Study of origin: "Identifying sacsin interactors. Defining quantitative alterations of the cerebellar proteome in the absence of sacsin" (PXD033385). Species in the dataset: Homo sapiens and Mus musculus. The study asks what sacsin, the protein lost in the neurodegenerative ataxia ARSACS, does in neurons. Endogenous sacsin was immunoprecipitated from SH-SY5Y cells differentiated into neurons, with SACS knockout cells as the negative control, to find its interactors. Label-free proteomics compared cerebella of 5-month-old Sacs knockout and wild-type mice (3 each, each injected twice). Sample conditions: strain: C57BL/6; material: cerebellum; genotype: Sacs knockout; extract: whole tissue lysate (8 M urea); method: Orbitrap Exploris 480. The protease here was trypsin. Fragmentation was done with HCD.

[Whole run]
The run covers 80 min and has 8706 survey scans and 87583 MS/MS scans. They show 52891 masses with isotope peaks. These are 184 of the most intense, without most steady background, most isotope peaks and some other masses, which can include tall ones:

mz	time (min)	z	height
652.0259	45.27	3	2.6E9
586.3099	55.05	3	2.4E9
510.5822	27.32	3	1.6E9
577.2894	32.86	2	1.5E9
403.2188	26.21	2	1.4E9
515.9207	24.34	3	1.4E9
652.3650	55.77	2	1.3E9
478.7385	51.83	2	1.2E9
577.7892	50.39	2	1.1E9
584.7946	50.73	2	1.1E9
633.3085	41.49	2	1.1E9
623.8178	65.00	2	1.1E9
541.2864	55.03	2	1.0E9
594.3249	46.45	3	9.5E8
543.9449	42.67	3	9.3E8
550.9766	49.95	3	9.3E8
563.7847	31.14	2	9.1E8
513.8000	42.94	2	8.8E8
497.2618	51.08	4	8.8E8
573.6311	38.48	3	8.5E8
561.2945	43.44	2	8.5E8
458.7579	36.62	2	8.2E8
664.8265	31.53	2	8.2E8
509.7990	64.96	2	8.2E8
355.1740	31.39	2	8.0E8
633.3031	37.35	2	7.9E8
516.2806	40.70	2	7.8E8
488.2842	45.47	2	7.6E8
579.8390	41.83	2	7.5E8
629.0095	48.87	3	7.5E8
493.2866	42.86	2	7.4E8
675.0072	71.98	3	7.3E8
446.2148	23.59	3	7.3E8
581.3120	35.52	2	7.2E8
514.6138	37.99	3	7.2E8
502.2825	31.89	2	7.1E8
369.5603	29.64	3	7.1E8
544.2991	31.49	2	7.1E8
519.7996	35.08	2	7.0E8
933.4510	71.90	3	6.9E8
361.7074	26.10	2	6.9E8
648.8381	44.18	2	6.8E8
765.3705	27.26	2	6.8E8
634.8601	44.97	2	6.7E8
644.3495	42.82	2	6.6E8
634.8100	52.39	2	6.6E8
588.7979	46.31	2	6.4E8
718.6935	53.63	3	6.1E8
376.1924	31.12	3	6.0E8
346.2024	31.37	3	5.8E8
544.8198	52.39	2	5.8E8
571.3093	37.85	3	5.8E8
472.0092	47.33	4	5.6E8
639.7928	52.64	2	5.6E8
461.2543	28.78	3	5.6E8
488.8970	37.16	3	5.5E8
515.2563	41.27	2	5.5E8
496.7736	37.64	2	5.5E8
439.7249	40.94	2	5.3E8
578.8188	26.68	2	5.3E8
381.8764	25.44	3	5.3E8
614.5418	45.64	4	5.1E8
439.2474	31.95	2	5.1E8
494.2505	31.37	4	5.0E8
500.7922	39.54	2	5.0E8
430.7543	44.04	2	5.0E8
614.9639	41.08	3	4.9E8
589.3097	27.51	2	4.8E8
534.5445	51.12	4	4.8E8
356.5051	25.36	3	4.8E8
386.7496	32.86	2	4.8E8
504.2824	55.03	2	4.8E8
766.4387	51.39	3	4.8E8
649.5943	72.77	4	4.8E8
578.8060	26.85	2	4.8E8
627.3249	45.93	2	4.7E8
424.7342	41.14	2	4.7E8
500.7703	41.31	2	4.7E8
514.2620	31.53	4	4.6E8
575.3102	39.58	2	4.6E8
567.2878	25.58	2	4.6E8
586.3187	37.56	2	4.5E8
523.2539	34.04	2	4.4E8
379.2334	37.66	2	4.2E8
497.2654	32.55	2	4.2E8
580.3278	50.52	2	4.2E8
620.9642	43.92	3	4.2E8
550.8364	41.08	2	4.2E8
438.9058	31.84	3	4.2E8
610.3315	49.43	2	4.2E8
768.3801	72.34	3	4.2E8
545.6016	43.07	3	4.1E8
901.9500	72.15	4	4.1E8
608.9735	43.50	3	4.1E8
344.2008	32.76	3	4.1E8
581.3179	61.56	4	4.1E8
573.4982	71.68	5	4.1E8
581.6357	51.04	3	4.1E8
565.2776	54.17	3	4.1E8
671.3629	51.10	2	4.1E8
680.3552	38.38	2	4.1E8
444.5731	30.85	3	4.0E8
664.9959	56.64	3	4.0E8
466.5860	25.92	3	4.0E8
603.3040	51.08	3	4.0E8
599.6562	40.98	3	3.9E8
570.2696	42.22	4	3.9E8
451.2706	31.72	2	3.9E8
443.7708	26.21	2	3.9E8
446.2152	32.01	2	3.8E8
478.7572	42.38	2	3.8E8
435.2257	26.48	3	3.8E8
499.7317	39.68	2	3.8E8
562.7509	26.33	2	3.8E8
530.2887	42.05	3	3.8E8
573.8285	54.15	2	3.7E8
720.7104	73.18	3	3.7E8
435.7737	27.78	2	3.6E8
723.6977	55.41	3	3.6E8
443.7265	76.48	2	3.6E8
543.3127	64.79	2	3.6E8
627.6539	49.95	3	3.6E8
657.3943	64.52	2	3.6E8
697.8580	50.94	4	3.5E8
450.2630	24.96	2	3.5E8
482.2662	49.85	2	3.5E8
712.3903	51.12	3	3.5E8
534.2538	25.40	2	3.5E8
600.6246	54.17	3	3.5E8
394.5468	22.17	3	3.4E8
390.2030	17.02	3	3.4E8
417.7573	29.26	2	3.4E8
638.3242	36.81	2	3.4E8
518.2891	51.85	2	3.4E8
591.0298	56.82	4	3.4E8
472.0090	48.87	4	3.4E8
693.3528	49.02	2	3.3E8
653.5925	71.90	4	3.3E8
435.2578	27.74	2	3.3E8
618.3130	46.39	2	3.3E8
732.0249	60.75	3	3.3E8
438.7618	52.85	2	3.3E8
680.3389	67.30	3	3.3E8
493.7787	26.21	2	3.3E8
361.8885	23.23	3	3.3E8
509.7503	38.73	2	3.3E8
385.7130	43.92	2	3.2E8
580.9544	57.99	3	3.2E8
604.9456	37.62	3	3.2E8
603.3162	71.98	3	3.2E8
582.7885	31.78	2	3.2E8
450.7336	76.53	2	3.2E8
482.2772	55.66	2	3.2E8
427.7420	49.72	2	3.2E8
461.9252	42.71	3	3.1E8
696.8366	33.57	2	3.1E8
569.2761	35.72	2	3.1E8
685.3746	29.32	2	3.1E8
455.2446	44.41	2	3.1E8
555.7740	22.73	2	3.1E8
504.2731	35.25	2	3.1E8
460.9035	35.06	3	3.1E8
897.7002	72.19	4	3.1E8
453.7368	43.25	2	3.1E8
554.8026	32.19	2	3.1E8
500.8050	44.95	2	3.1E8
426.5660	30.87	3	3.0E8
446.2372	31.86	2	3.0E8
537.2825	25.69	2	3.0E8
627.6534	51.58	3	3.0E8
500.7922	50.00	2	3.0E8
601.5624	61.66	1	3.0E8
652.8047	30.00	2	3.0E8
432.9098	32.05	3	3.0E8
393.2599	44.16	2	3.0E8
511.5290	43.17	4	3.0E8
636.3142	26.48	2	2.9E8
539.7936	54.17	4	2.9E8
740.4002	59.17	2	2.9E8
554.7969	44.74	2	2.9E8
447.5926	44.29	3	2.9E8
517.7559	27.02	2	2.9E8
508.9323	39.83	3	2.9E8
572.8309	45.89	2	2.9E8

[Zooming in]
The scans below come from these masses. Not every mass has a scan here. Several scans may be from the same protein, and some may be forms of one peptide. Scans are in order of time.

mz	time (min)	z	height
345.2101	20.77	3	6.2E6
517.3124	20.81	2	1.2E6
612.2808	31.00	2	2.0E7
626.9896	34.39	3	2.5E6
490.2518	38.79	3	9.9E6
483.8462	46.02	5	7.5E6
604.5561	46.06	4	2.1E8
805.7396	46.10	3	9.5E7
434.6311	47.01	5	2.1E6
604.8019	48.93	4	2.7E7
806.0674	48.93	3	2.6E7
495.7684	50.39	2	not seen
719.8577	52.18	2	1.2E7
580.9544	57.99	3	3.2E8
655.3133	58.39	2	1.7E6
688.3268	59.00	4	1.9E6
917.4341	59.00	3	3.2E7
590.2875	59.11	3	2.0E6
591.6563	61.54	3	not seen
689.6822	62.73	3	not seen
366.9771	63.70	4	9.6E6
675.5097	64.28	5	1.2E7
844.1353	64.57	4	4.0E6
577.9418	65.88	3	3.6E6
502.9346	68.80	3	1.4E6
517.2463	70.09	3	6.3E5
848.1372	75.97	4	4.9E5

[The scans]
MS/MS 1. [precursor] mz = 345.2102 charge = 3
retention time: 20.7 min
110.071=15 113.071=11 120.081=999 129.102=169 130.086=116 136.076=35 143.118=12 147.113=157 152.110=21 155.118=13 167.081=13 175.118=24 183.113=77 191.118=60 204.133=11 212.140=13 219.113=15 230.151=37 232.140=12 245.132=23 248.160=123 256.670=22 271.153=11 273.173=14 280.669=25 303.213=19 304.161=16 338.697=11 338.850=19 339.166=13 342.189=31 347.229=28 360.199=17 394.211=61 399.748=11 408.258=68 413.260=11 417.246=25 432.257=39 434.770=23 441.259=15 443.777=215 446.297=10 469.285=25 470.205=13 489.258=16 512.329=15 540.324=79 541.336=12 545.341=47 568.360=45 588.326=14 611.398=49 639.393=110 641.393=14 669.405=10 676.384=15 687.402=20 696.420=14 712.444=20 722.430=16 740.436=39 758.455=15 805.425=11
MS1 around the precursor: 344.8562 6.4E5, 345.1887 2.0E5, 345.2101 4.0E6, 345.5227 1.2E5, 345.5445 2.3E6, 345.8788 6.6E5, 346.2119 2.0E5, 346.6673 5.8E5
Candidates, best first:
  FANRVVVTK: 99%
Source protein: Splicing factor U2AF 65 kDa subunit (U2af2, P26369)
Ion assignments: imm. F at 120.081; y1-H2O at 129.102; y1-NH3 at 130.086; y1 at 147.113; a2 at 191.118; b2 at 219.113; y2-H2O at 230.151; b4++ at 245.132; y2 at 248.160; NR internal at 271.153; ANR internal at 342.189; y3 at 347.229; y7-NH3++ at 399.748; y7++ at 408.258; y8-H2O++ at 434.770; ANRV internal at 441.259; y8++ at 443.777; y4 at 446.297; NRVV internal at 469.285; b4 at 489.258; b5 at 588.326

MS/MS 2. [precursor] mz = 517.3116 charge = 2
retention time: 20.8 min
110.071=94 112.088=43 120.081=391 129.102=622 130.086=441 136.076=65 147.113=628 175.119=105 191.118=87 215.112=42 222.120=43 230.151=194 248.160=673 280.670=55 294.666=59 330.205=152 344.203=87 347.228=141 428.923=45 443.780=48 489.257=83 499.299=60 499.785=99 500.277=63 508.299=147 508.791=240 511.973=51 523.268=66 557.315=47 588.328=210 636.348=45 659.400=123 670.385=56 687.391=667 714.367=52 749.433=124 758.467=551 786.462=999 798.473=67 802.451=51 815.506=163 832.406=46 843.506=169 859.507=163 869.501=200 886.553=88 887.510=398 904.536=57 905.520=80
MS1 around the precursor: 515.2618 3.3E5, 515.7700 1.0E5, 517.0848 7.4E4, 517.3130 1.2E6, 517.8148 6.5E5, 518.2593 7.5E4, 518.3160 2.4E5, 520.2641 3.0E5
The same neutral mass as scan 1, in a different charge state and at about the same time. The peaks in common include scan 1's b4, b5, y1, y2, y3 and y8++.
Candidates, best first:
  FANRVVVTK: 99%
Source protein: Splicing factor U2AF 65 kDa subunit (U2af2, P26369)
Ion assignments: imm. R-NH3 at 112.088; imm. F at 120.081; y1-H2O at 129.102; y1-NH3 at 130.086; y1 at 147.113; a2 at 191.118; y2-H2O at 230.151; y2 at 248.160; b5++ at 294.666; y3-NH3 at 330.205; b6++ at 344.203; y3 at 347.228; y8++ at 443.780; b4 at 489.257; precursor-H2O++ at 508.299; precursor-NH3++ at 508.791; b5 at 588.328; a6 at 659.400; b6 at 687.391; a7 at 758.467; b7 at 786.462; y7-NH3 at 798.473; y7 at 815.506; b8-H2O at 869.501; y8 at 886.553; b8 at 887.510

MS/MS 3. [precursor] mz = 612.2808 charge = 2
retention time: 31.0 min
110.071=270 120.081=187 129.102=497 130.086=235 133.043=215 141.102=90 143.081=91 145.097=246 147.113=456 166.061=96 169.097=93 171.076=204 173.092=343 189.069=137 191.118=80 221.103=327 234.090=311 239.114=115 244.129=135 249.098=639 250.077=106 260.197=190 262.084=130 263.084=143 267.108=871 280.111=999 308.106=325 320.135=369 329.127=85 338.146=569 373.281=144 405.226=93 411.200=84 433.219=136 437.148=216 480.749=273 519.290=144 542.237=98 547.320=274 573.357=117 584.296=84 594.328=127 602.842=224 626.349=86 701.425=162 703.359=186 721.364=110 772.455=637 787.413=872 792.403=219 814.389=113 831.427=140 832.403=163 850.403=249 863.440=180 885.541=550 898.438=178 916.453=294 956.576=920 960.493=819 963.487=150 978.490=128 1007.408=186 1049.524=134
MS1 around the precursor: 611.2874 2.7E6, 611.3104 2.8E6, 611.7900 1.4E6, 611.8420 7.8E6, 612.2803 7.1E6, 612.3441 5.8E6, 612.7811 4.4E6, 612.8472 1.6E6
Candidates, best first:
  C(cam)FEPANQMVK: 45%
  something unlisted: 55%
Source protein: Tubulin alpha-1B chain (Tuba1b, P05213) (or a close relative), if the peptide is right
Ion assignments: imm. F at 120.081; y1-H2O at 129.102; y1-NH3 at 130.086; a1 at 133.043; y1 at 147.113; a2 at 280.111; b2 at 308.106; PANQ internal at 411.200; b3 at 437.148; PANQM internal at 542.237; y7 at 787.413; y8-H2O at 898.438; y8 at 916.453

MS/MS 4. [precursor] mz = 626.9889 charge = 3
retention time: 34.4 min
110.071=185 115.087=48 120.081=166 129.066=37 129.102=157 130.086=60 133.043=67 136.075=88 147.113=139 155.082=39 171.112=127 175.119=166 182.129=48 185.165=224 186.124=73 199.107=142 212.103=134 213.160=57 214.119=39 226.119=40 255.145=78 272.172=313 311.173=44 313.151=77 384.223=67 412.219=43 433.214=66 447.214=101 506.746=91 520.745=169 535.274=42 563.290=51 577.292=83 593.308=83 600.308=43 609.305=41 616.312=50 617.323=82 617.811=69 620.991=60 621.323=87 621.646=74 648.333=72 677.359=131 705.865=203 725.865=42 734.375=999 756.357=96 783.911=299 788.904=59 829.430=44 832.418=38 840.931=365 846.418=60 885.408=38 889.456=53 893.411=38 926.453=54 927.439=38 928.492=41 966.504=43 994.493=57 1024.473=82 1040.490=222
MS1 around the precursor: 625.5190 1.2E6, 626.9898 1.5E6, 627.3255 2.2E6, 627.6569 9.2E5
Candidates, best first:
  TPNVGGPGGPQVEWTARR: 90%
Source protein: Myosin-14 (Myh14, Q6URW6)
Ion assignments: GP internal at 155.082; a2 at 171.112; y1 at 175.119; NV-CO internal at 186.124; b2 at 199.107; PN internal at 212.103; NV internal at 214.119; PQ internal at 226.119; PNV internal at 311.173; b3 at 313.151; a4 at 384.223; b4 at 412.219; y9-NH3++ at 563.290; y17+++ at 593.308; precursor-H2O+++ at 620.991; precursor-H2O+++ isotope at 621.323; y12++ at 677.359; y13++ at 705.865; y14-NH3++ at 725.865; y14++ at 734.375; y15++ at 783.911; y16-NH3++ at 832.418; y16++ at 840.931; y17++ at 889.456

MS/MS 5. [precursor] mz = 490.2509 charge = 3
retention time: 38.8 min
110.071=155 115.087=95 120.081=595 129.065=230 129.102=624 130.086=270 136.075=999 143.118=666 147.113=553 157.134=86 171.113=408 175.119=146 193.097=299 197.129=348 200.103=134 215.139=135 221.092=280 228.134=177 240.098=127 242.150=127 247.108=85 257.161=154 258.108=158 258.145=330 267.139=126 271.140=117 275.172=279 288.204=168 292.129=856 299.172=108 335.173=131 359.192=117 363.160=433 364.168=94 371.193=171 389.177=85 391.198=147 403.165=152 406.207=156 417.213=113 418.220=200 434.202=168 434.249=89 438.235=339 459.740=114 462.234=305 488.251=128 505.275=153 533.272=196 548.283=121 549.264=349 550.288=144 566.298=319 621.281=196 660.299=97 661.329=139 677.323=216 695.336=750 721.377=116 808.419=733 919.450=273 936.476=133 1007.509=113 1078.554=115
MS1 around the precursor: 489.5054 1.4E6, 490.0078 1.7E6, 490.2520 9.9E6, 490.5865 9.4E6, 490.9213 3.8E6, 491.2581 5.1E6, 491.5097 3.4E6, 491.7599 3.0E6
Candidates, best first:
  VAGYAAQLEQYQK: 99%
Source protein: Alpha-soluble NSF attachment protein (Napa, Q9DB05)
Ion assignments: AG internal at 129.065; y1-H2O at 129.102; y1-NH3 at 130.086; imm. Y at 136.075; a2 at 143.118; y1 at 147.113; b2 at 171.113; GY-CO internal at 193.097; AQ internal at 200.103; GY internal at 221.092; b3 at 228.134; EQ-H2O internal at 240.098; QL internal at 242.150; y2-H2O at 257.161; EQ internal at 258.108; y2-NH3 at 258.145; AAQ internal at 271.140; y2 at 275.172; QY internal at 292.129; QLE internal at 371.193; b4 at 391.198; YAAQ internal at 434.202; y3 at 438.235; y7-H2O++ at 459.740; b5 at 462.234; a6 at 505.275; b6 at 533.272; y4-H2O at 548.283; y4-NH3 at 549.264; y4 at 566.298; b7 at 661.329; y5-H2O at 677.323; y5 at 695.336; y6 at 808.419; y7-NH3 at 919.450; y7 at 936.476; y8 at 1007.509; y9 at 1078.554

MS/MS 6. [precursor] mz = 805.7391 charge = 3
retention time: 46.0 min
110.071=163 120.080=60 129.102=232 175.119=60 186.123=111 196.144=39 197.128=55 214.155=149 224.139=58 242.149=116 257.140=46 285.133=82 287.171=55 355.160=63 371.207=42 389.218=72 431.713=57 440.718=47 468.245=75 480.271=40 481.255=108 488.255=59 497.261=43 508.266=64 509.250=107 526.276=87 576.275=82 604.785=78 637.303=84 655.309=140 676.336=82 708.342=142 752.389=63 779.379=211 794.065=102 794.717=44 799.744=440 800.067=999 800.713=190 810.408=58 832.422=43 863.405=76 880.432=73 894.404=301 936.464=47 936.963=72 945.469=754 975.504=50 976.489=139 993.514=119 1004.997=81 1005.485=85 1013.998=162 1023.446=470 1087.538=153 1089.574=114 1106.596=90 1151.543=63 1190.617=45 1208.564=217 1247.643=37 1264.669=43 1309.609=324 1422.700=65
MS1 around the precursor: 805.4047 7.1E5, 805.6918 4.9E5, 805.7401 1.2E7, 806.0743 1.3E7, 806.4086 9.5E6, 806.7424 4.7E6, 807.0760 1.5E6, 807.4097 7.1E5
Candidates, best first:
  QLFHPEQLITGKEDAANNYAR: 99%
Source protein: Tubulin alpha-1B chain (Tuba1b, P05213) (or a close relative)
Ion assignments: imm. H at 110.071; imm. F at 120.080; y1 at 175.119; GK internal at 186.123; a2 at 214.155; b2-H2O at 224.139; b2 at 242.149; FH-CO internal at 257.140; FH internal at 285.133; TGK internal at 287.171; PEQ internal at 355.160; b3-H2O at 371.207; b3 at 389.218; b7-H2O++ at 431.713; b7++ at 440.718; PEQL internal at 468.245; b8-H2O++ at 488.255; b8++ at 497.261; b4-H2O at 508.266; b4-NH3 at 509.250; b4 at 526.276; y10++ at 576.275; y11++ at 604.785; y5 at 637.303; y12++ at 655.309; y18+++ at 676.336; y6 at 708.342; y7 at 779.379; precursor-NH3+++ at 800.067; b14-NH3++ at 810.408; y15++ at 832.422; b7-NH3 at 863.405; b7 at 880.432; y8 at 894.404; y17-H2O++ at 936.464; y17-NH3++ at 936.963; y17++ at 945.469; b8-H2O at 975.504; b8-NH3 at 976.489; b8 at 993.514; y18-H2O++ at 1004.997; y18-NH3++ at 1005.485; y18++ at 1013.998; y9 at 1023.446; y19++ at 1087.538; b9-NH3 at 1089.574; b9 at 1106.596; y10 at 1151.543; b10-NH3 at 1190.617; y11 at 1208.564; b11-NH3 at 1247.643; b11 at 1264.669; y12 at 1309.609; y13 at 1422.700

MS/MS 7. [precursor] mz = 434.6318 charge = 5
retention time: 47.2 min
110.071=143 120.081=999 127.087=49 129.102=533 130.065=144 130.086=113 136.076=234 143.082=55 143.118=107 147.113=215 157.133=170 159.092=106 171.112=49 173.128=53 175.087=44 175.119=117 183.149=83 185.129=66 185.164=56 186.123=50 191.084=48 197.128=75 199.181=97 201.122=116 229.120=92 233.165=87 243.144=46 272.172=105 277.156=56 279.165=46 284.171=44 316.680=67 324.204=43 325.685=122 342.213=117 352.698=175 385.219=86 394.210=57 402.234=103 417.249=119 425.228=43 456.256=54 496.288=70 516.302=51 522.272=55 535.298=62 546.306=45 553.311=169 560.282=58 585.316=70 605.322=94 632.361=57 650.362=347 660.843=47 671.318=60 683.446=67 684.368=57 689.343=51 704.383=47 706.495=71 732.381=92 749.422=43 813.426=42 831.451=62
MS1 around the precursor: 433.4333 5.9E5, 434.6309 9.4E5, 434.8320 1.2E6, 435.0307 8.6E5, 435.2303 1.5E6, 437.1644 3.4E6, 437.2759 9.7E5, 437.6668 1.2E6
Candidates, best first:
  FLREWVESMGGKVPPATHK: 99%
Source protein: Hsc70-interacting protein (St13, Q99L47)
Ion assignments: imm. H at 110.071; imm. F at 120.081; y1-H2O at 129.102; y1-NH3 at 130.086; y1 at 147.113; imm. W at 159.092; GK internal at 186.123; VP internal at 197.128; VE-CO internal at 201.122; VE internal at 229.120; a2 at 233.165; GGK internal at 243.144; y5++ at 277.156; y2 at 284.171; y6-H2O++ at 316.680; y6++ at 325.685; GGKV internal at 342.213; y3 at 385.219; y4 at 456.256; y10++ at 496.288; y5-H2O at 535.298; b4 at 546.306; y5 at 553.311; LREW internal at 585.316; y12++ at 605.322; y6 at 650.362; y13-H2O++ at 660.843; a5 at 704.383; b5 at 732.381; y7 at 749.422; b6 at 831.451

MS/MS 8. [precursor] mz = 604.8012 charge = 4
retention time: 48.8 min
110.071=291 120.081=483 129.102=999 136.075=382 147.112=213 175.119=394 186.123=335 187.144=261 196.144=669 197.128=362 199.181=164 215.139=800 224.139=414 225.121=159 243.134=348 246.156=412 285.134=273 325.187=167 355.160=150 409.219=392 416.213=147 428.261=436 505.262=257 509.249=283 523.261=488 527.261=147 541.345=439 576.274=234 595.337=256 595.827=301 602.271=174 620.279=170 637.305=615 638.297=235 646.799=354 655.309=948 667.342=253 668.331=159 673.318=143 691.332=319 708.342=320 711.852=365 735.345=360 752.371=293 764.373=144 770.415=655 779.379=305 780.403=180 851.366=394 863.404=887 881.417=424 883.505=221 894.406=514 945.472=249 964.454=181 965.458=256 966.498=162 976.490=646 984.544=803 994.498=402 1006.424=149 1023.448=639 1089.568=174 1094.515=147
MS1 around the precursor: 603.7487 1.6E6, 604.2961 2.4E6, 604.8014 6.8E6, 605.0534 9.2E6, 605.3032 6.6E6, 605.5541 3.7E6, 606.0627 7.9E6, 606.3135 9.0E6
Compared with scan 6, the neutral mass is about 0.98 Da heavier. Recurring here: scan 6's y5, y6, y7, y8, y9, y10++, y12++ and y17++. Moved by the same mass: scan 6's b2 to 243.134, b4 to 527.261, b7 to 881.417, b8 to 994.498.
Candidates, best first:
  Q(deam)LFHPEQLITGKEDAANNYAR: 98%
Source protein: Tubulin alpha-1B chain (Tuba1b, P05213) (or a close relative)
Ion assignments: imm. H at 110.071; imm. F at 120.081; imm. Y at 136.075; y1 at 175.119; GK internal at 186.123; a2 at 215.139; b2-H2O at 225.121; b2 at 243.134; y2 at 246.156; FH internal at 285.134; PEQ internal at 355.160; y3 at 409.219; TGKE internal at 416.213; b4-H2O at 509.249; y4 at 523.261; b4 at 527.261; y10++ at 576.274; y5-NH3 at 620.279; y5 at 637.305; y12-NH3++ at 646.799; y12++ at 655.309; y6 at 708.342; y13++ at 711.852; b6-H2O at 735.345; y7 at 779.379; b7-H2O at 863.404; b7 at 881.417; y8 at 894.406; y17++ at 945.472; a8 at 966.498; b8-H2O at 976.490; b8 at 994.498; y9-NH3 at 1006.424; y9 at 1023.448; b9-H2O at 1089.568

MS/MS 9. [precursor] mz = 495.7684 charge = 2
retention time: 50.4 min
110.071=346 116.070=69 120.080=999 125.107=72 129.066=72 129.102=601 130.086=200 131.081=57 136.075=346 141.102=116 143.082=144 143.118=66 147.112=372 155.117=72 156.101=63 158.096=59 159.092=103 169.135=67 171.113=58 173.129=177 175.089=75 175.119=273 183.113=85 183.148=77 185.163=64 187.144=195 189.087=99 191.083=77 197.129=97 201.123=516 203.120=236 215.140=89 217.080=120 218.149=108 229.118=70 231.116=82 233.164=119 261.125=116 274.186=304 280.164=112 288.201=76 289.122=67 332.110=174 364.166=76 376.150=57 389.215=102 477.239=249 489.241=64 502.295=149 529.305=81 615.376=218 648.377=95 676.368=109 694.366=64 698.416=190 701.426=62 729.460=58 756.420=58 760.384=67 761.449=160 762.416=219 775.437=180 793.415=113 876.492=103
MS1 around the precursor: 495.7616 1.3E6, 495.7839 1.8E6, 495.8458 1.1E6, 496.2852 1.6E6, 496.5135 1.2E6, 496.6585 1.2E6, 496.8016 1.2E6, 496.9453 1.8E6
Candidates, best first:
  DIM(ox)LIDVR: 99%
Source protein: Thiosulfate sulfurtransferase/rhodanese-like domain-containing protein 3 (Tstd3, Q9D0B5)
Ion assignments: y1 at 175.119; a2 at 201.123; b2 at 229.118; y2 at 274.186; b3 at 376.150; y3 at 389.215; b4 at 489.241; y4 at 502.295; y5 at 615.376; y6-CH4SO at 698.416; y6 at 762.416

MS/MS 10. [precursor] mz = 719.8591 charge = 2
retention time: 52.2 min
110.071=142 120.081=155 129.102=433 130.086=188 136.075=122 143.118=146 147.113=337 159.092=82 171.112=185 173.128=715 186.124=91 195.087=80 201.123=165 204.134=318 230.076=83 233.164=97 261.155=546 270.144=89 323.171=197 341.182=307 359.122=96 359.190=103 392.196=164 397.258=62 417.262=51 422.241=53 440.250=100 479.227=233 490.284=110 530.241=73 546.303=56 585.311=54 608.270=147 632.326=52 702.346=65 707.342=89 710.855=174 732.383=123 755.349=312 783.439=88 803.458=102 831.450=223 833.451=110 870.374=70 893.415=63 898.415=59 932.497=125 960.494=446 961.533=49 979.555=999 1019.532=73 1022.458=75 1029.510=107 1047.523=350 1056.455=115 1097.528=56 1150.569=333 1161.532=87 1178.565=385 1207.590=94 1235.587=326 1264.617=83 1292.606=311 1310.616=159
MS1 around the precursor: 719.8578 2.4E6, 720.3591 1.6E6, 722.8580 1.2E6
Compared with scan 7, this peptide measures about 730.42 Da lighter. Recurring here: that scan's b4, b5, b6 and y1.
Candidates, best first:
  FLREWVESMGGK: 99%
Source protein: Hsc70-interacting protein (St13, Q99L47) (or a close relative)
Ion assignments: imm. F at 120.081; y1-H2O at 129.102; y1-NH3 at 130.086; y1 at 147.113; imm. W at 159.092; y2-H2O at 186.124; y2 at 204.134; a2 at 233.164; y4 at 392.196; b3 at 417.262; y5 at 479.227; b4 at 546.303; LREW internal at 585.311; y6 at 608.270; y7 at 707.342; precursor-H2O++ at 710.855; b5 at 732.383; a6 at 803.458; b6 at 831.450; y8 at 893.415; a7 at 932.497; b7 at 960.494; a8 at 1019.532; y9 at 1022.458; b8-H2O at 1029.510; b8 at 1047.523; a9 at 1150.569; b9-NH3 at 1161.532; b9 at 1178.565; a10 at 1207.590; b10 at 1235.587; a11 at 1264.617; b11 at 1292.606
Likely co-fragmented peptide: TVNDELQANIWDPQHMDK, charge 3, m/z 718.66; its peaks: b2 at 201.123; y4 at 530.241; y6 at 755.349; y7 at 870.374; y8 at 1056.455

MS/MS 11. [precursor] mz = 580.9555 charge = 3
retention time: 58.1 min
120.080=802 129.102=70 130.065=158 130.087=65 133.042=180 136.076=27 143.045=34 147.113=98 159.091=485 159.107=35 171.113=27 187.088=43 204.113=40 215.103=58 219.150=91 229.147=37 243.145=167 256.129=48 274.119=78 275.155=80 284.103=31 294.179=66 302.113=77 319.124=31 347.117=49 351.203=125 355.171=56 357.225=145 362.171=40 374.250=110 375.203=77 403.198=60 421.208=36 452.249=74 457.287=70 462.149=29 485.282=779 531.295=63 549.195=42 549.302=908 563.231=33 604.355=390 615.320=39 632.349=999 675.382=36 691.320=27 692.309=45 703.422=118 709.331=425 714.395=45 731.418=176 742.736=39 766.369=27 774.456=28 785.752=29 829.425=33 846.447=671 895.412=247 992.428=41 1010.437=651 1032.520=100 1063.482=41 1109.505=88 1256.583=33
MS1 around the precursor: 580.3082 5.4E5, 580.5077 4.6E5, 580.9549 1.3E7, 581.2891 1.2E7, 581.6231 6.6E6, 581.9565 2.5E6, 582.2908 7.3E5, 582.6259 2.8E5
Candidates, best first:
  RSIQFVDWC(cam)PTGFK: 99%
Source protein: Tubulin alpha-1B chain (Tuba1b, P05213) (or a close relative)
Ion assignments: imm. F at 120.080; y1-H2O at 129.102; y1-NH3 at 130.087; imm. C(cam) at 133.042; y1 at 147.113; imm. W at 159.091; VD internal at 215.103; b4++ at 243.145; PTG internal at 256.129; DW-CO internal at 274.119; y5++ at 275.155; y2 at 294.179; DW internal at 302.113; WC(cam)-CO internal at 319.124; WC(cam) internal at 347.117; y3 at 351.203; y6++ at 355.171; b3 at 357.225; FVD internal at 362.171; QFV internal at 375.203; PTGF internal at 403.198; y4 at 452.249; a4 at 457.287; b4 at 485.282; y5-H2O at 531.295; y5 at 549.302; a5 at 604.355; b5-NH3 at 615.320; b5 at 632.349; y6-H2O at 691.320; y6-NH3 at 692.309; a6 at 703.422; y6 at 709.331; b6-NH3 at 714.395; b6 at 731.418; b7-NH3 at 829.425; b7 at 846.447; y7 at 895.412; y8-H2O at 992.428; y8 at 1010.437; b8 at 1032.520; y9 at 1109.505; y10 at 1256.583

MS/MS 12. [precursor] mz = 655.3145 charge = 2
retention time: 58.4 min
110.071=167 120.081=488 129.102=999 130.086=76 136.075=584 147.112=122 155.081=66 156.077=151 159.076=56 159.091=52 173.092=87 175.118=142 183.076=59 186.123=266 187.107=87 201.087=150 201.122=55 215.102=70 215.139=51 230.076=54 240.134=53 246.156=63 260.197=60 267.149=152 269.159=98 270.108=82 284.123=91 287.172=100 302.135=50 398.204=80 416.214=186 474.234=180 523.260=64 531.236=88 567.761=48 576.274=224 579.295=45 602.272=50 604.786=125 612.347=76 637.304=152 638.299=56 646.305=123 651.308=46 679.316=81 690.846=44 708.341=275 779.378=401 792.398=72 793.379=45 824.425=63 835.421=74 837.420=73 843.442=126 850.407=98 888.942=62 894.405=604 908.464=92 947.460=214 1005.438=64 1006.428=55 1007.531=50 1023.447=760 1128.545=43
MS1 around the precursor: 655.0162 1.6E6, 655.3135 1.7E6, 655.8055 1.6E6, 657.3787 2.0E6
Compared with scan 6, the neutral mass is about 1105.58 Da lighter. The peaks in common include scan 6's y1, y5, y6, y7, y8, y9, y10++ and y11++.
Candidates, best first:
  TGKEDAANNYAR: 90%
Source protein: Tubulin alpha-1B chain (Tuba1b, P05213) (or a close relative)
Ion assignments: imm. Y at 136.075; b2 at 159.076; y1 at 175.118; GK internal at 186.123; y2 at 246.156; b3-H2O at 269.159; b3 at 287.172; b4-H2O at 398.204; b4 at 416.214; y4 at 523.260; b5 at 531.236; y10-NH3++ at 567.761; y10++ at 576.274; b6 at 602.272; y11++ at 604.786; y5 at 637.304; precursor-H2O++ at 646.305; y6 at 708.341; y7 at 779.378; y8 at 894.405; y9-H2O at 1005.438; y9-NH3 at 1006.428; y9 at 1023.447

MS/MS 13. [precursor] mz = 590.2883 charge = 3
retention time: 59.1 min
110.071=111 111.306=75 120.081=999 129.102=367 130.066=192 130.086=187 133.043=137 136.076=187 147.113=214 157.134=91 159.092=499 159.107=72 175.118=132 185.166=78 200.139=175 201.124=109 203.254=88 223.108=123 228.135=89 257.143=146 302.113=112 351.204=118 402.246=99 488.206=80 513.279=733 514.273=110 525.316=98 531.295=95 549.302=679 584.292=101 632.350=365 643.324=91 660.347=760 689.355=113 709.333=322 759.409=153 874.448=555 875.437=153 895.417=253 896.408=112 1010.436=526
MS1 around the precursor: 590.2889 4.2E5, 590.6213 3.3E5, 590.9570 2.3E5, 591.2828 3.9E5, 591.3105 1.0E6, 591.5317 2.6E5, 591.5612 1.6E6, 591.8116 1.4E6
Relative to scan 11, the neutral mass is about 28.00 Da heavier. The peaks in common include scan 11's y1, y3, y5, y6, y7 and y8. Shifted by that mass, divided by the ion's charge: that scan's b4 to 513.279, b4++ to 257.143, b5 to 660.347, b6 to 759.409, b7 to 874.448.
Candidates, best first:
  RS(fo)IQFVDWC(cam)PTGFK: 70%
  (fo)-RSIQFVDWC(cam)PTGFK: 20%
Source protein: Tubulin alpha-1B chain (Tuba1b, P05213) (or a close relative)
Ion assignments (best match): imm. F at 120.081; y1-H2O at 129.102; y1-NH3 at 130.086; imm. C(cam) at 133.043; y1 at 147.113; imm. W at 159.092; b4++ at 257.143; DW internal at 302.113; y3 at 351.204; b4 at 513.279; y5-H2O at 531.295; y5 at 549.302; precursor-H2O+++ at 584.292; a5 at 632.350; b5-NH3 at 643.324; b5 at 660.347; y6 at 709.333; b6 at 759.409; b7 at 874.448; y7 at 895.417; y8 at 1010.436

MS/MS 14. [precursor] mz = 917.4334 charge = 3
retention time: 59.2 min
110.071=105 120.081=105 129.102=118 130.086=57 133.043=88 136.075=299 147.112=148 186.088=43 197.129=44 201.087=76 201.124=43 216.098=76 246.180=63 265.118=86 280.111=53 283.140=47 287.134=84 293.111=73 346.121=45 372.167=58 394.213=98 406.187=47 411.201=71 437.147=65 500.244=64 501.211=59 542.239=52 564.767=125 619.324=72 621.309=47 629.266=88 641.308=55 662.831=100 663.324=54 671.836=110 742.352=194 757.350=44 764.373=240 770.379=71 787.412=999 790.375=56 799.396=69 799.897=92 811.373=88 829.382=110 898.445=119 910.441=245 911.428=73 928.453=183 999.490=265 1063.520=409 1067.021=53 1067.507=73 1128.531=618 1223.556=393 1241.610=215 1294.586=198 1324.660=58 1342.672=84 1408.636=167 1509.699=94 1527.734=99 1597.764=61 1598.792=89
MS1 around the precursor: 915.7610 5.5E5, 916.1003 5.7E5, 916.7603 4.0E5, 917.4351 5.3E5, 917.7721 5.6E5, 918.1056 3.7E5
Candidates, best first:
  AYHEQLSVAEITNAC(cam)FEPANQMVK: 99%
Source protein: Tubulin alpha-1B chain (Tuba1b, P05213) (or a close relative)
Ion assignments: imm. H at 110.071; imm. F at 120.081; y1-H2O at 129.102; y1-NH3 at 130.086; imm. C(cam) at 133.043; imm. Y at 136.075; y1 at 147.112; NA internal at 186.088; AE internal at 201.087; LS internal at 201.124; TN internal at 216.098; y2 at 246.180; PAN internal at 283.140; TNA internal at 287.134; b3 at 372.167; y7++ at 394.213; b7-H2O++ at 406.187; PANQ internal at 411.201; C(cam)FE internal at 437.147; b9++ at 500.244; b4 at 501.211; PANQM internal at 542.239; b10++ at 564.767; y5 at 619.324; b11++ at 621.309; b5 at 629.266; PANQMV internal at 641.308; b12-H2O++ at 662.831; b12-NH3++ at 663.324; b12++ at 671.836; b6 at 742.352; b14++ at 764.373; y7-NH3 at 770.379; y7 at 787.412; b7-H2O at 811.373; b7 at 829.382; y8-H2O at 898.445; b8-H2O at 910.441; precursor-H2O+++ at 911.428; b8 at 928.453; b9 at 999.490; y9 at 1063.520; b10 at 1128.531; y10 at 1223.556; b11 at 1241.610; y11 at 1294.586; b12-H2O at 1324.660; b12 at 1342.672; y12 at 1408.636; y13 at 1509.699; b14 at 1527.734

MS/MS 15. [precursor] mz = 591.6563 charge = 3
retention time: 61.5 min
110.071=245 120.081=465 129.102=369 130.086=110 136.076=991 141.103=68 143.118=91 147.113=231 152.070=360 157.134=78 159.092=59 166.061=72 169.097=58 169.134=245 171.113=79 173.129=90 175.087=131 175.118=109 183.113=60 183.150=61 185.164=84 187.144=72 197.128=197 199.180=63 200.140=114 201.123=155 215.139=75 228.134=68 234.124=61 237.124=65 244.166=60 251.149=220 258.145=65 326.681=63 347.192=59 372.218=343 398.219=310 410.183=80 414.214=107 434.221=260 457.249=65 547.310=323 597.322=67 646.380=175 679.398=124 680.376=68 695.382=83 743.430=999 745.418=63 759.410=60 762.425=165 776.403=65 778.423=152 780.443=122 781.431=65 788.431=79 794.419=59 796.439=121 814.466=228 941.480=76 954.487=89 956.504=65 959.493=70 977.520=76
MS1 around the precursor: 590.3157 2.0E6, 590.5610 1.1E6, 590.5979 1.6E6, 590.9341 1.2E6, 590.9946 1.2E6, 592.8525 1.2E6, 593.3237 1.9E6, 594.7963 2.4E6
Candidates, best first:
  IHFP(ox)LATYAPVISAEK: 65%
  something unlisted: 35%
Source protein: Tubulin alpha-1B chain (Tuba1b, P05213) (or a close relative), if the peptide is right
Ion assignments: imm. H at 110.071; imm. F at 120.081; y1-H2O at 129.102; y1-NH3 at 130.086; imm. Y at 136.076; AP-CO internal at 141.103; y1 at 147.113; AP internal at 169.097; PV-CO internal at 169.134; IS-CO internal at 173.129; IS-H2O internal at 183.113; PV internal at 197.128; IS internal at 201.123; b2 at 251.149; y2-H2O at 258.145; y3 at 347.192; y7++ at 372.218; b3 at 398.219; y4 at 434.221; y5 at 547.310; PVISAE internal at 597.322; y6 at 646.380; b6 at 695.382; y7 at 743.430; b7-H2O at 778.423; b7 at 796.439; y8 at 814.466; b8-H2O at 941.480; b8 at 959.493; y9 at 977.520

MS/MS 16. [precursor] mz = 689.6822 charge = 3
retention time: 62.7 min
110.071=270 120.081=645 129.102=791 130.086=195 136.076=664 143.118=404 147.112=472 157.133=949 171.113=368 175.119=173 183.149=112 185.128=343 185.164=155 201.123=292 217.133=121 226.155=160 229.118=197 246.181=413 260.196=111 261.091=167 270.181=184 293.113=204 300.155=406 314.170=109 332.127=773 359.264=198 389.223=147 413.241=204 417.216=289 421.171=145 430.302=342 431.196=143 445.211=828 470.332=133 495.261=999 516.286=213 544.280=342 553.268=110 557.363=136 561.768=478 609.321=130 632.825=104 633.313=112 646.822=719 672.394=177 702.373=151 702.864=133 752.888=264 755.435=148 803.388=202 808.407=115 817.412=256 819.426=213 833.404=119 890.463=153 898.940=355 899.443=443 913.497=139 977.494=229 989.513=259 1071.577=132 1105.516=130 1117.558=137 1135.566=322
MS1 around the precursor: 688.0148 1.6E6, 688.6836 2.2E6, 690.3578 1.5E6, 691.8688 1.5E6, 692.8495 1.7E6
Candidates, best first:
  AIDIYEQVGTSAM(ox)DSPLLK: 99%
Source protein: Alpha-soluble NSF attachment protein (Napa, Q9DB05)
Ion assignments: y1-H2O at 129.102; y1-NH3 at 130.086; imm. Y at 136.076; y1 at 147.112; a2 at 157.133; b2 at 185.128; y2 at 260.196; y5-H2O++ at 270.181; b3 at 300.155; b4 at 413.241; YEQ internal at 421.171; y4 at 470.332; y5 at 557.363; y6 at 672.394; y7 at 819.426; b7 at 833.404; y8 at 890.463; y9-CH4SO at 913.497; y9 at 977.494; y11-H2O at 1117.558; y11 at 1135.566

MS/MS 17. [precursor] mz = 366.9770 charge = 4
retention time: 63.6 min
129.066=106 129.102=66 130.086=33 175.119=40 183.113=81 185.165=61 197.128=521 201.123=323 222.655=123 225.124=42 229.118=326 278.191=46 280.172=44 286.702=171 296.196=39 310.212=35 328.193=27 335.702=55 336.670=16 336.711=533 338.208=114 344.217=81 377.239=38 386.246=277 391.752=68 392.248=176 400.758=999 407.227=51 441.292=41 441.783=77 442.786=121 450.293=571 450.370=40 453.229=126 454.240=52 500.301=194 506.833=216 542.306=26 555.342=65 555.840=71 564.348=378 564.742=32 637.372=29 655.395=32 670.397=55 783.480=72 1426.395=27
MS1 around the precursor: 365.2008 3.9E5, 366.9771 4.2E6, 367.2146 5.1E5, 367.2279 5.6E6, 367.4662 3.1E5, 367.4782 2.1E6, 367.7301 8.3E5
Candidates, best first:
  (pyro)-EIIDLVLDRIRK: 70%
  something unlisted: 30%
Source protein: Tubulin alpha-1B chain (Tuba1b, P05213) (or a close relative), if the peptide is right
Ion assignments: y1-H2O at 129.102; y1-NH3 at 130.086; a2 at 197.128; ID-CO internal at 201.123; b2 at 225.124; ID internal at 229.118; y4-NH3++ at 278.191; y4++ at 286.702; a3 at 310.212; y5-NH3++ at 335.702; b3 at 338.208; y5++ at 344.217; y6-H2O++ at 391.752; y6-NH3++ at 392.248; y6++ at 400.758; y7-H2O++ at 441.292; y7-NH3++ at 441.783; y7++ at 450.293; b4 at 453.229; y8++ at 506.833; y9-H2O++ at 555.342; y9-NH3++ at 555.840; y9++ at 564.348; y5-NH3 at 670.397; y6-NH3 at 783.480

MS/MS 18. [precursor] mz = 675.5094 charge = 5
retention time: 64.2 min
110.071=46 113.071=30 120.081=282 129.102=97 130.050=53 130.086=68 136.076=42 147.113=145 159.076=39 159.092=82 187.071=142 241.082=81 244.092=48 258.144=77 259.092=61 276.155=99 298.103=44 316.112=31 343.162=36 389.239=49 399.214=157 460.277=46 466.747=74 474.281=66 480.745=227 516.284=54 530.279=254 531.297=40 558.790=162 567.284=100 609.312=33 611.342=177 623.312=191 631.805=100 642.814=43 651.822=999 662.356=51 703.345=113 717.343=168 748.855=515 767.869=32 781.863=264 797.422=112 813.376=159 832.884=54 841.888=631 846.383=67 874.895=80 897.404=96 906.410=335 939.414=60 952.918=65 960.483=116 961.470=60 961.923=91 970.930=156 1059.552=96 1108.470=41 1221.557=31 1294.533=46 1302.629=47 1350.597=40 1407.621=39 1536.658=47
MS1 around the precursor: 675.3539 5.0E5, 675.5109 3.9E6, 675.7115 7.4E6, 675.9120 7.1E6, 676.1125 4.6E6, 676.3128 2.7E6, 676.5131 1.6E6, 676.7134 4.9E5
Candidates, best first:
  RAFVHWYVGEGMEEGEFSEAREDMAALEK: 99%
Source protein: Tubulin alpha-1B chain (Tuba1b, P05213) (or a close relative)
Ion assignments: imm. H at 110.071; imm. F at 120.081; y1-H2O at 129.102; y1-NH3 at 130.086; imm. Y at 136.076; y1 at 147.113; GE-CO internal at 159.076; imm. W at 159.092; GE internal at 187.071; EE-H2O internal at 241.082; GEG internal at 244.092; y2-H2O at 258.144; EE internal at 259.092; y2 at 276.155; EEG-H2O internal at 298.103; EEG internal at 316.112; VGEG internal at 343.162; y3 at 389.239; b6++ at 399.214; y4 at 460.277; b4 at 474.281; b7++ at 480.745; b8++ at 530.279; b9++ at 558.790; y10++ at 567.284; b5 at 611.342; b10++ at 623.312; y11++ at 631.805; b11-H2O++ at 642.814; b11++ at 651.822; y6 at 662.356; b12++ at 717.343; y13++ at 748.855; b13++ at 781.863; b6 at 797.422; y14++ at 813.376; y15-H2O++ at 832.884; y15++ at 841.888; b14++ at 846.383; b15++ at 874.895; y16-H2O++ at 897.404; b16++ at 939.414; b7 at 960.483; y17-H2O++ at 961.923; y17++ at 970.930; b8 at 1059.552; b11 at 1302.629

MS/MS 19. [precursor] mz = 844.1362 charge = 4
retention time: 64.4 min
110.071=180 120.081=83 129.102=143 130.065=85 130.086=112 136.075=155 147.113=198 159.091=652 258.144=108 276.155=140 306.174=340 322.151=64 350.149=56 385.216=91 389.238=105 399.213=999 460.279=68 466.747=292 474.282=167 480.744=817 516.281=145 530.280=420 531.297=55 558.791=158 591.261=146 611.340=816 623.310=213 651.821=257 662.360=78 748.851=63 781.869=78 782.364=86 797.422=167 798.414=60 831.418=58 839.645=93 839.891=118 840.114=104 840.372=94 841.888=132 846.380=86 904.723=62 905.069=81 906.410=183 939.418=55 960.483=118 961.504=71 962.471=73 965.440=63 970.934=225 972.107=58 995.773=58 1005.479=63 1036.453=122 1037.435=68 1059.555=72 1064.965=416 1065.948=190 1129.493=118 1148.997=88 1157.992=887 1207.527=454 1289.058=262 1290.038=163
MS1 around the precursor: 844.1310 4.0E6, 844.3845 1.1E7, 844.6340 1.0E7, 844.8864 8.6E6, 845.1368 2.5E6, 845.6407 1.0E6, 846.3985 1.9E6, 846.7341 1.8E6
Same neutral mass as scan 18, at another charge and at about the same time. Shared peaks include scan 18's y1, y2, y3, y4, y6, y13++, y15++ and y17++.
Candidates, best first:
  RAFVHWYVGEGMEEGEFSEAREDMAALEK: 99%
Source protein: Tubulin alpha-1B chain (Tuba1b, P05213) (or a close relative)
Ion assignments: imm. H at 110.071; imm. F at 120.081; y1-H2O at 129.102; y1-NH3 at 130.086; imm. Y at 136.075; y1 at 147.113; imm. W at 159.091; y2-H2O at 258.144; y2 at 276.155; b5++ at 306.174; WY internal at 350.149; y3 at 389.238; b6++ at 399.213; y4 at 460.279; b4 at 474.282; b7++ at 480.744; b8++ at 530.280; b9++ at 558.791; b5 at 611.340; b10++ at 623.310; b11++ at 651.821; y6 at 662.360; y13++ at 748.851; b13++ at 781.869; b13++ isotope at 782.364; b6 at 797.422; precursor-H2O++++ at 839.645; precursor-H2O++++ isotope at 839.891; y15++ at 841.888; b14++ at 846.380; b23+++ at 904.723; b16++ at 939.418; b7 at 960.483; y17++ at 970.934; b26+++ at 995.773; y18++ at 1036.453; b8 at 1059.555; y19++ at 1064.965; y20++ at 1129.493; y21-H2O++ at 1148.997; y21++ at 1157.992; y22++ at 1207.527; y23++ at 1289.058

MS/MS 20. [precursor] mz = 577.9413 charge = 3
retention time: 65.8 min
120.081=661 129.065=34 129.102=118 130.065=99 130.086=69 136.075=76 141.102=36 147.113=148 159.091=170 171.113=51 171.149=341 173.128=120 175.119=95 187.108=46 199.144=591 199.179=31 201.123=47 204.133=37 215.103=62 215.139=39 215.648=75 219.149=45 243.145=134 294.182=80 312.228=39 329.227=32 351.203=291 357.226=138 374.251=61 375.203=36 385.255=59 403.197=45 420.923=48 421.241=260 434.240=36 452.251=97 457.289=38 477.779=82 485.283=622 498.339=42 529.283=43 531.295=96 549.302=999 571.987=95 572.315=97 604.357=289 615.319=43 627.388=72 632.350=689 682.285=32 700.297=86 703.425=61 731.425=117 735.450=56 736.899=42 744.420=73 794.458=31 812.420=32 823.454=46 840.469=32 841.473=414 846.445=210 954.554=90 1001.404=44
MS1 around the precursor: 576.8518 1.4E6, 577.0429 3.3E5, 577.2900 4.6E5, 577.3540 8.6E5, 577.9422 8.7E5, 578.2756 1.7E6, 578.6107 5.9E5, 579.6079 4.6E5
Against scan 11, this peptide measures about 9.04 Da lighter. Recurring here: that scan's b5, b6, b7, y1, y2, y3, y4 and y5. Shifted by that mass: that scan's y6 to 700.297, y8 to 1001.404.
Candidates, best first:
  RSIQFVDWC(triox)PTGFK: 90%
Source protein: Tubulin alpha-1B chain (Tuba1b, P05213) (or a close relative)
Ion assignments: imm. F at 120.081; y1-H2O at 129.102; y1-NH3 at 130.086; y1 at 147.113; imm. W at 159.091; SI-CO internal at 173.128; VD-CO internal at 187.108; SI internal at 201.123; VD internal at 215.103; b4++ at 243.145; y2 at 294.182; a3 at 329.227; y3 at 351.203; b3 at 357.226; QFV internal at 375.203; PTGF internal at 403.197; y4-H2O at 434.240; y4 at 452.251; a4 at 457.289; b4 at 485.283; y5-H2O at 531.295; y5 at 549.302; a5 at 604.357; b5-NH3 at 615.319; b5 at 632.350; y6-H2O at 682.285; y6 at 700.297; a6 at 703.425; b6 at 731.425; b7 at 846.445; y8 at 1001.404

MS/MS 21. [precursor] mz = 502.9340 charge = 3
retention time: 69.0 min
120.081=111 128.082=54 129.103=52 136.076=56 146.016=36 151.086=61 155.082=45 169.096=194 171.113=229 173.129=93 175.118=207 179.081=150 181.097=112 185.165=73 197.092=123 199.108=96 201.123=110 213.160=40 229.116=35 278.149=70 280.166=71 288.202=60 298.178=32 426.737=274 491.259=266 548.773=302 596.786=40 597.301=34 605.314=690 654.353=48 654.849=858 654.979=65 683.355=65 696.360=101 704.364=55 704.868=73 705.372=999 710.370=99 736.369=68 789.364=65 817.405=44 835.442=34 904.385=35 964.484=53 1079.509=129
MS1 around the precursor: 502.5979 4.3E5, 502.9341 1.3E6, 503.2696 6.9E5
Candidates, best first:
  PTVIDEVRTGTYR: 99%
Source protein: Tubulin alpha-1B chain (Tuba1b, P05213) (or a close relative)
Ion assignments: imm. Y at 136.076; a2 at 171.113; TV-CO internal at 173.129; y1 at 175.118; b2-H2O at 181.097; VI-CO internal at 185.165; b2 at 199.108; TV internal at 201.123; VI internal at 213.160; ID internal at 229.116; b3-H2O at 280.166; b3 at 298.178; y7++ at 426.737; y8++ at 491.259; y9++ at 548.773; y5 at 597.301; y10++ at 605.314; y11++ at 654.849; y12++ at 705.372; y6-NH3 at 736.369; y7-NH3 at 835.442; y8-NH3 at 964.484; y9-NH3 at 1079.509

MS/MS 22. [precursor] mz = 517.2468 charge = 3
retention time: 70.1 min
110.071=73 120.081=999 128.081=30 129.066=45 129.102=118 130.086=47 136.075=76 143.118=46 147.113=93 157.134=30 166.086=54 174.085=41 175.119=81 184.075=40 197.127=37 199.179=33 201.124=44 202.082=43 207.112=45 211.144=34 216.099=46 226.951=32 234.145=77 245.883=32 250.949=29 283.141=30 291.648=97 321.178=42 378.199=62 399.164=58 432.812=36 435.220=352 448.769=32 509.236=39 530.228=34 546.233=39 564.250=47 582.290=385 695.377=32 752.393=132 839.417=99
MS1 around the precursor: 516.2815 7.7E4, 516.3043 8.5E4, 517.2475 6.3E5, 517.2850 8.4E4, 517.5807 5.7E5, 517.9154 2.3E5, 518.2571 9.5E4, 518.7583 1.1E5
Candidates, best first:
  NSQSFFSGLFGGSSK: 99%
Source protein: Alpha-soluble NSF attachment protein (Napa, Q9DB05)
Ion assignments: imm. F at 120.081; y1-H2O at 129.102; y1-NH3 at 130.086; y1 at 147.113; a2 at 174.085; b2-H2O at 184.075; b2 at 202.082; SQ internal at 216.099; y2 at 234.145; y6++ at 291.648; y3 at 321.178; y4 at 378.199; b4-H2O at 399.164; y5 at 435.220; b5-H2O at 546.233; y6 at 582.290; y7 at 695.377; y8 at 752.393; y9 at 839.417

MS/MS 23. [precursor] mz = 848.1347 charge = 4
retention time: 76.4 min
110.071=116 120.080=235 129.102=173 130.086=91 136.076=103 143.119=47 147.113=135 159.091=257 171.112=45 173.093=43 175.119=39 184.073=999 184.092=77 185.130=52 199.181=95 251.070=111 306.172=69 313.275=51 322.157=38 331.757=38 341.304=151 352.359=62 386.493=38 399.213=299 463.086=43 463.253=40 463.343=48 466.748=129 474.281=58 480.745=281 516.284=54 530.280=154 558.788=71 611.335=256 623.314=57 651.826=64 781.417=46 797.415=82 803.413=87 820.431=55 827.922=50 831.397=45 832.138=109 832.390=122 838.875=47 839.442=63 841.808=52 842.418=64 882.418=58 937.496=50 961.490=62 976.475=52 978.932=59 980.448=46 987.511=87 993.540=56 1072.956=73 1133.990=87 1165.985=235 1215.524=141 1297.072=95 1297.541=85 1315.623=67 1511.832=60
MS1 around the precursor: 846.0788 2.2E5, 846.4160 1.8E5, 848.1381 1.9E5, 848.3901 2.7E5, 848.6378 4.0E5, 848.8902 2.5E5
Relative to scan 19, this peptide measures about 15.99 Da heavier. Shared peaks include that scan's b6, b6++, b7++, b8++, b9++, b10++, b11++ and y1. Shifted by that mass, divided by the ion's charge: scan 19's y17++ to 978.932, y19++ to 1072.956, y21++ to 1165.985, y22++ to 1215.524, y23++ to 1297.072.
Candidates, best first:
  RAFVHWYVGEGMEEGEFSEAREDM(ox)AALEK: 80%
  RAFVHWYVGEGM(ox)EEGEFSEAREDMAALEK: 10%
Source protein: Tubulin alpha-1B chain (Tuba1b, P05213) (or a close relative)
Ion assignments (best match): imm. H at 110.071; imm. F at 120.080; y1-H2O at 129.102; y1-NH3 at 130.086; imm. Y at 136.076; y1 at 147.113; imm. W at 159.091; AL internal at 185.130; b5++ at 306.172; b6++ at 399.213; b4 at 474.281; b7++ at 480.745; b8++ at 530.280; b9++ at 558.788; b5 at 611.335; b10++ at 623.314; b11++ at 651.826; b6 at 797.415; precursor-CH4SO++++ at 832.138; precursor-CH4SO++++ isotope at 832.390; y17++ at 978.932; y19++ at 1072.956; y21-CH4SO++ at 1133.990; y21++ at 1165.985; y22++ at 1215.524; y23++ at 1297.072

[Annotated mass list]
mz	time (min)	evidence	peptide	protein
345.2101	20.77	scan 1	FANRVVVTK	U2af2
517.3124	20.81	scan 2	FANRVVVTK	U2af2
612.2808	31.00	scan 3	C(cam)FEPANQMVK (only a guess)	Tuba1b (or a close relative), if the peptide is right
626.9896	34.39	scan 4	TPNVGGPGGPQVEWTARR	Myh14
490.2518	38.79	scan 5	VAGYAAQLEQYQK	Napa
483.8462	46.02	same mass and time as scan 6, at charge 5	QLFHPEQLITGKEDAANNYAR	Tuba1b (or a close relative)
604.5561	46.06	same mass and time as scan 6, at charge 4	QLFHPEQLITGKEDAANNYAR	Tuba1b (or a close relative)
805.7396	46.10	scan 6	QLFHPEQLITGKEDAANNYAR	Tuba1b (or a close relative)
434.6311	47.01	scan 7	FLREWVESMGGKVPPATHK	St13
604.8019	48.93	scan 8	Q(deam)LFHPEQLITGKEDAANNYAR	Tuba1b (or a close relative)
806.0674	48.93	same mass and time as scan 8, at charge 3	Q(deam)LFHPEQLITGKEDAANNYAR	Tuba1b (or a close relative)
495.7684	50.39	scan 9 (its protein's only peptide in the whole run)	DIM(ox)LIDVR	Tstd3 (rests on one peptide)
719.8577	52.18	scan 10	FLREWVESMGGK	St13 (or a close relative)
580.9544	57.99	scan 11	RSIQFVDWC(cam)PTGFK	Tuba1b (or a close relative)
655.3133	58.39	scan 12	TGKEDAANNYAR	Tuba1b (or a close relative)
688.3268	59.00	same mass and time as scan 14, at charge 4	AYHEQLSVAEITNAC(cam)FEPANQMVK	Tuba1b (or a close relative)
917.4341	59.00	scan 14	AYHEQLSVAEITNAC(cam)FEPANQMVK	Tuba1b (or a close relative)
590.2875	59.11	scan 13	RS(fo)IQFVDWC(cam)PTGFK (site uncertain)	Tuba1b (or a close relative)
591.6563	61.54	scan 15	IHFP(ox)LATYAPVISAEK (uncertain)	Tuba1b (or a close relative), if the peptide is right
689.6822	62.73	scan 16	AIDIYEQVGTSAM(ox)DSPLLK	Napa
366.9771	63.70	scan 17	(pyro)-EIIDLVLDRIRK (uncertain)	Tuba1b (or a close relative), if the peptide is right
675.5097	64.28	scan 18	RAFVHWYVGEGMEEGEFSEAREDMAALEK	Tuba1b (or a close relative)
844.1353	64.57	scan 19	RAFVHWYVGEGMEEGEFSEAREDMAALEK	Tuba1b (or a close relative)
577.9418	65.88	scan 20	RSIQFVDWC(triox)PTGFK	Tuba1b (or a close relative)
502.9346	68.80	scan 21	PTVIDEVRTGTYR	Tuba1b (or a close relative)
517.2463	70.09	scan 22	NSQSFFSGLFGGSSK	Napa
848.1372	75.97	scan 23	RAFVHWYVGEGMEEGEFSEAREDM(ox)AALEK (site uncertain)	Tuba1b (or a close relative)

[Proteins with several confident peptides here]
- Scans 5, 16 and 22: 3 peptides of Alpha-soluble NSF attachment protein (Napa, Q9DB05). These scans cover residues 23-37 and 168-199 of its 295 residues.
- Scans 6, 8, 11, 12, 13, 14, 18, 19, 20, 21 and 23: 6 peptides of Tubulin alpha-1B chain (Tuba1b, P05213). These scans cover residues 72-105, 281-304, 339-352 and 402-430 of its 451 residues. Each could also come from a close relative. Scans 3, 15 and 17 may belong here too.
- Scans 7 and 10: 2 peptides of Hsc70-interacting protein (St13, Q99L47). These scans cover residues 30-48 of its 371 residues. 1 of the peptides could also come from a close relative.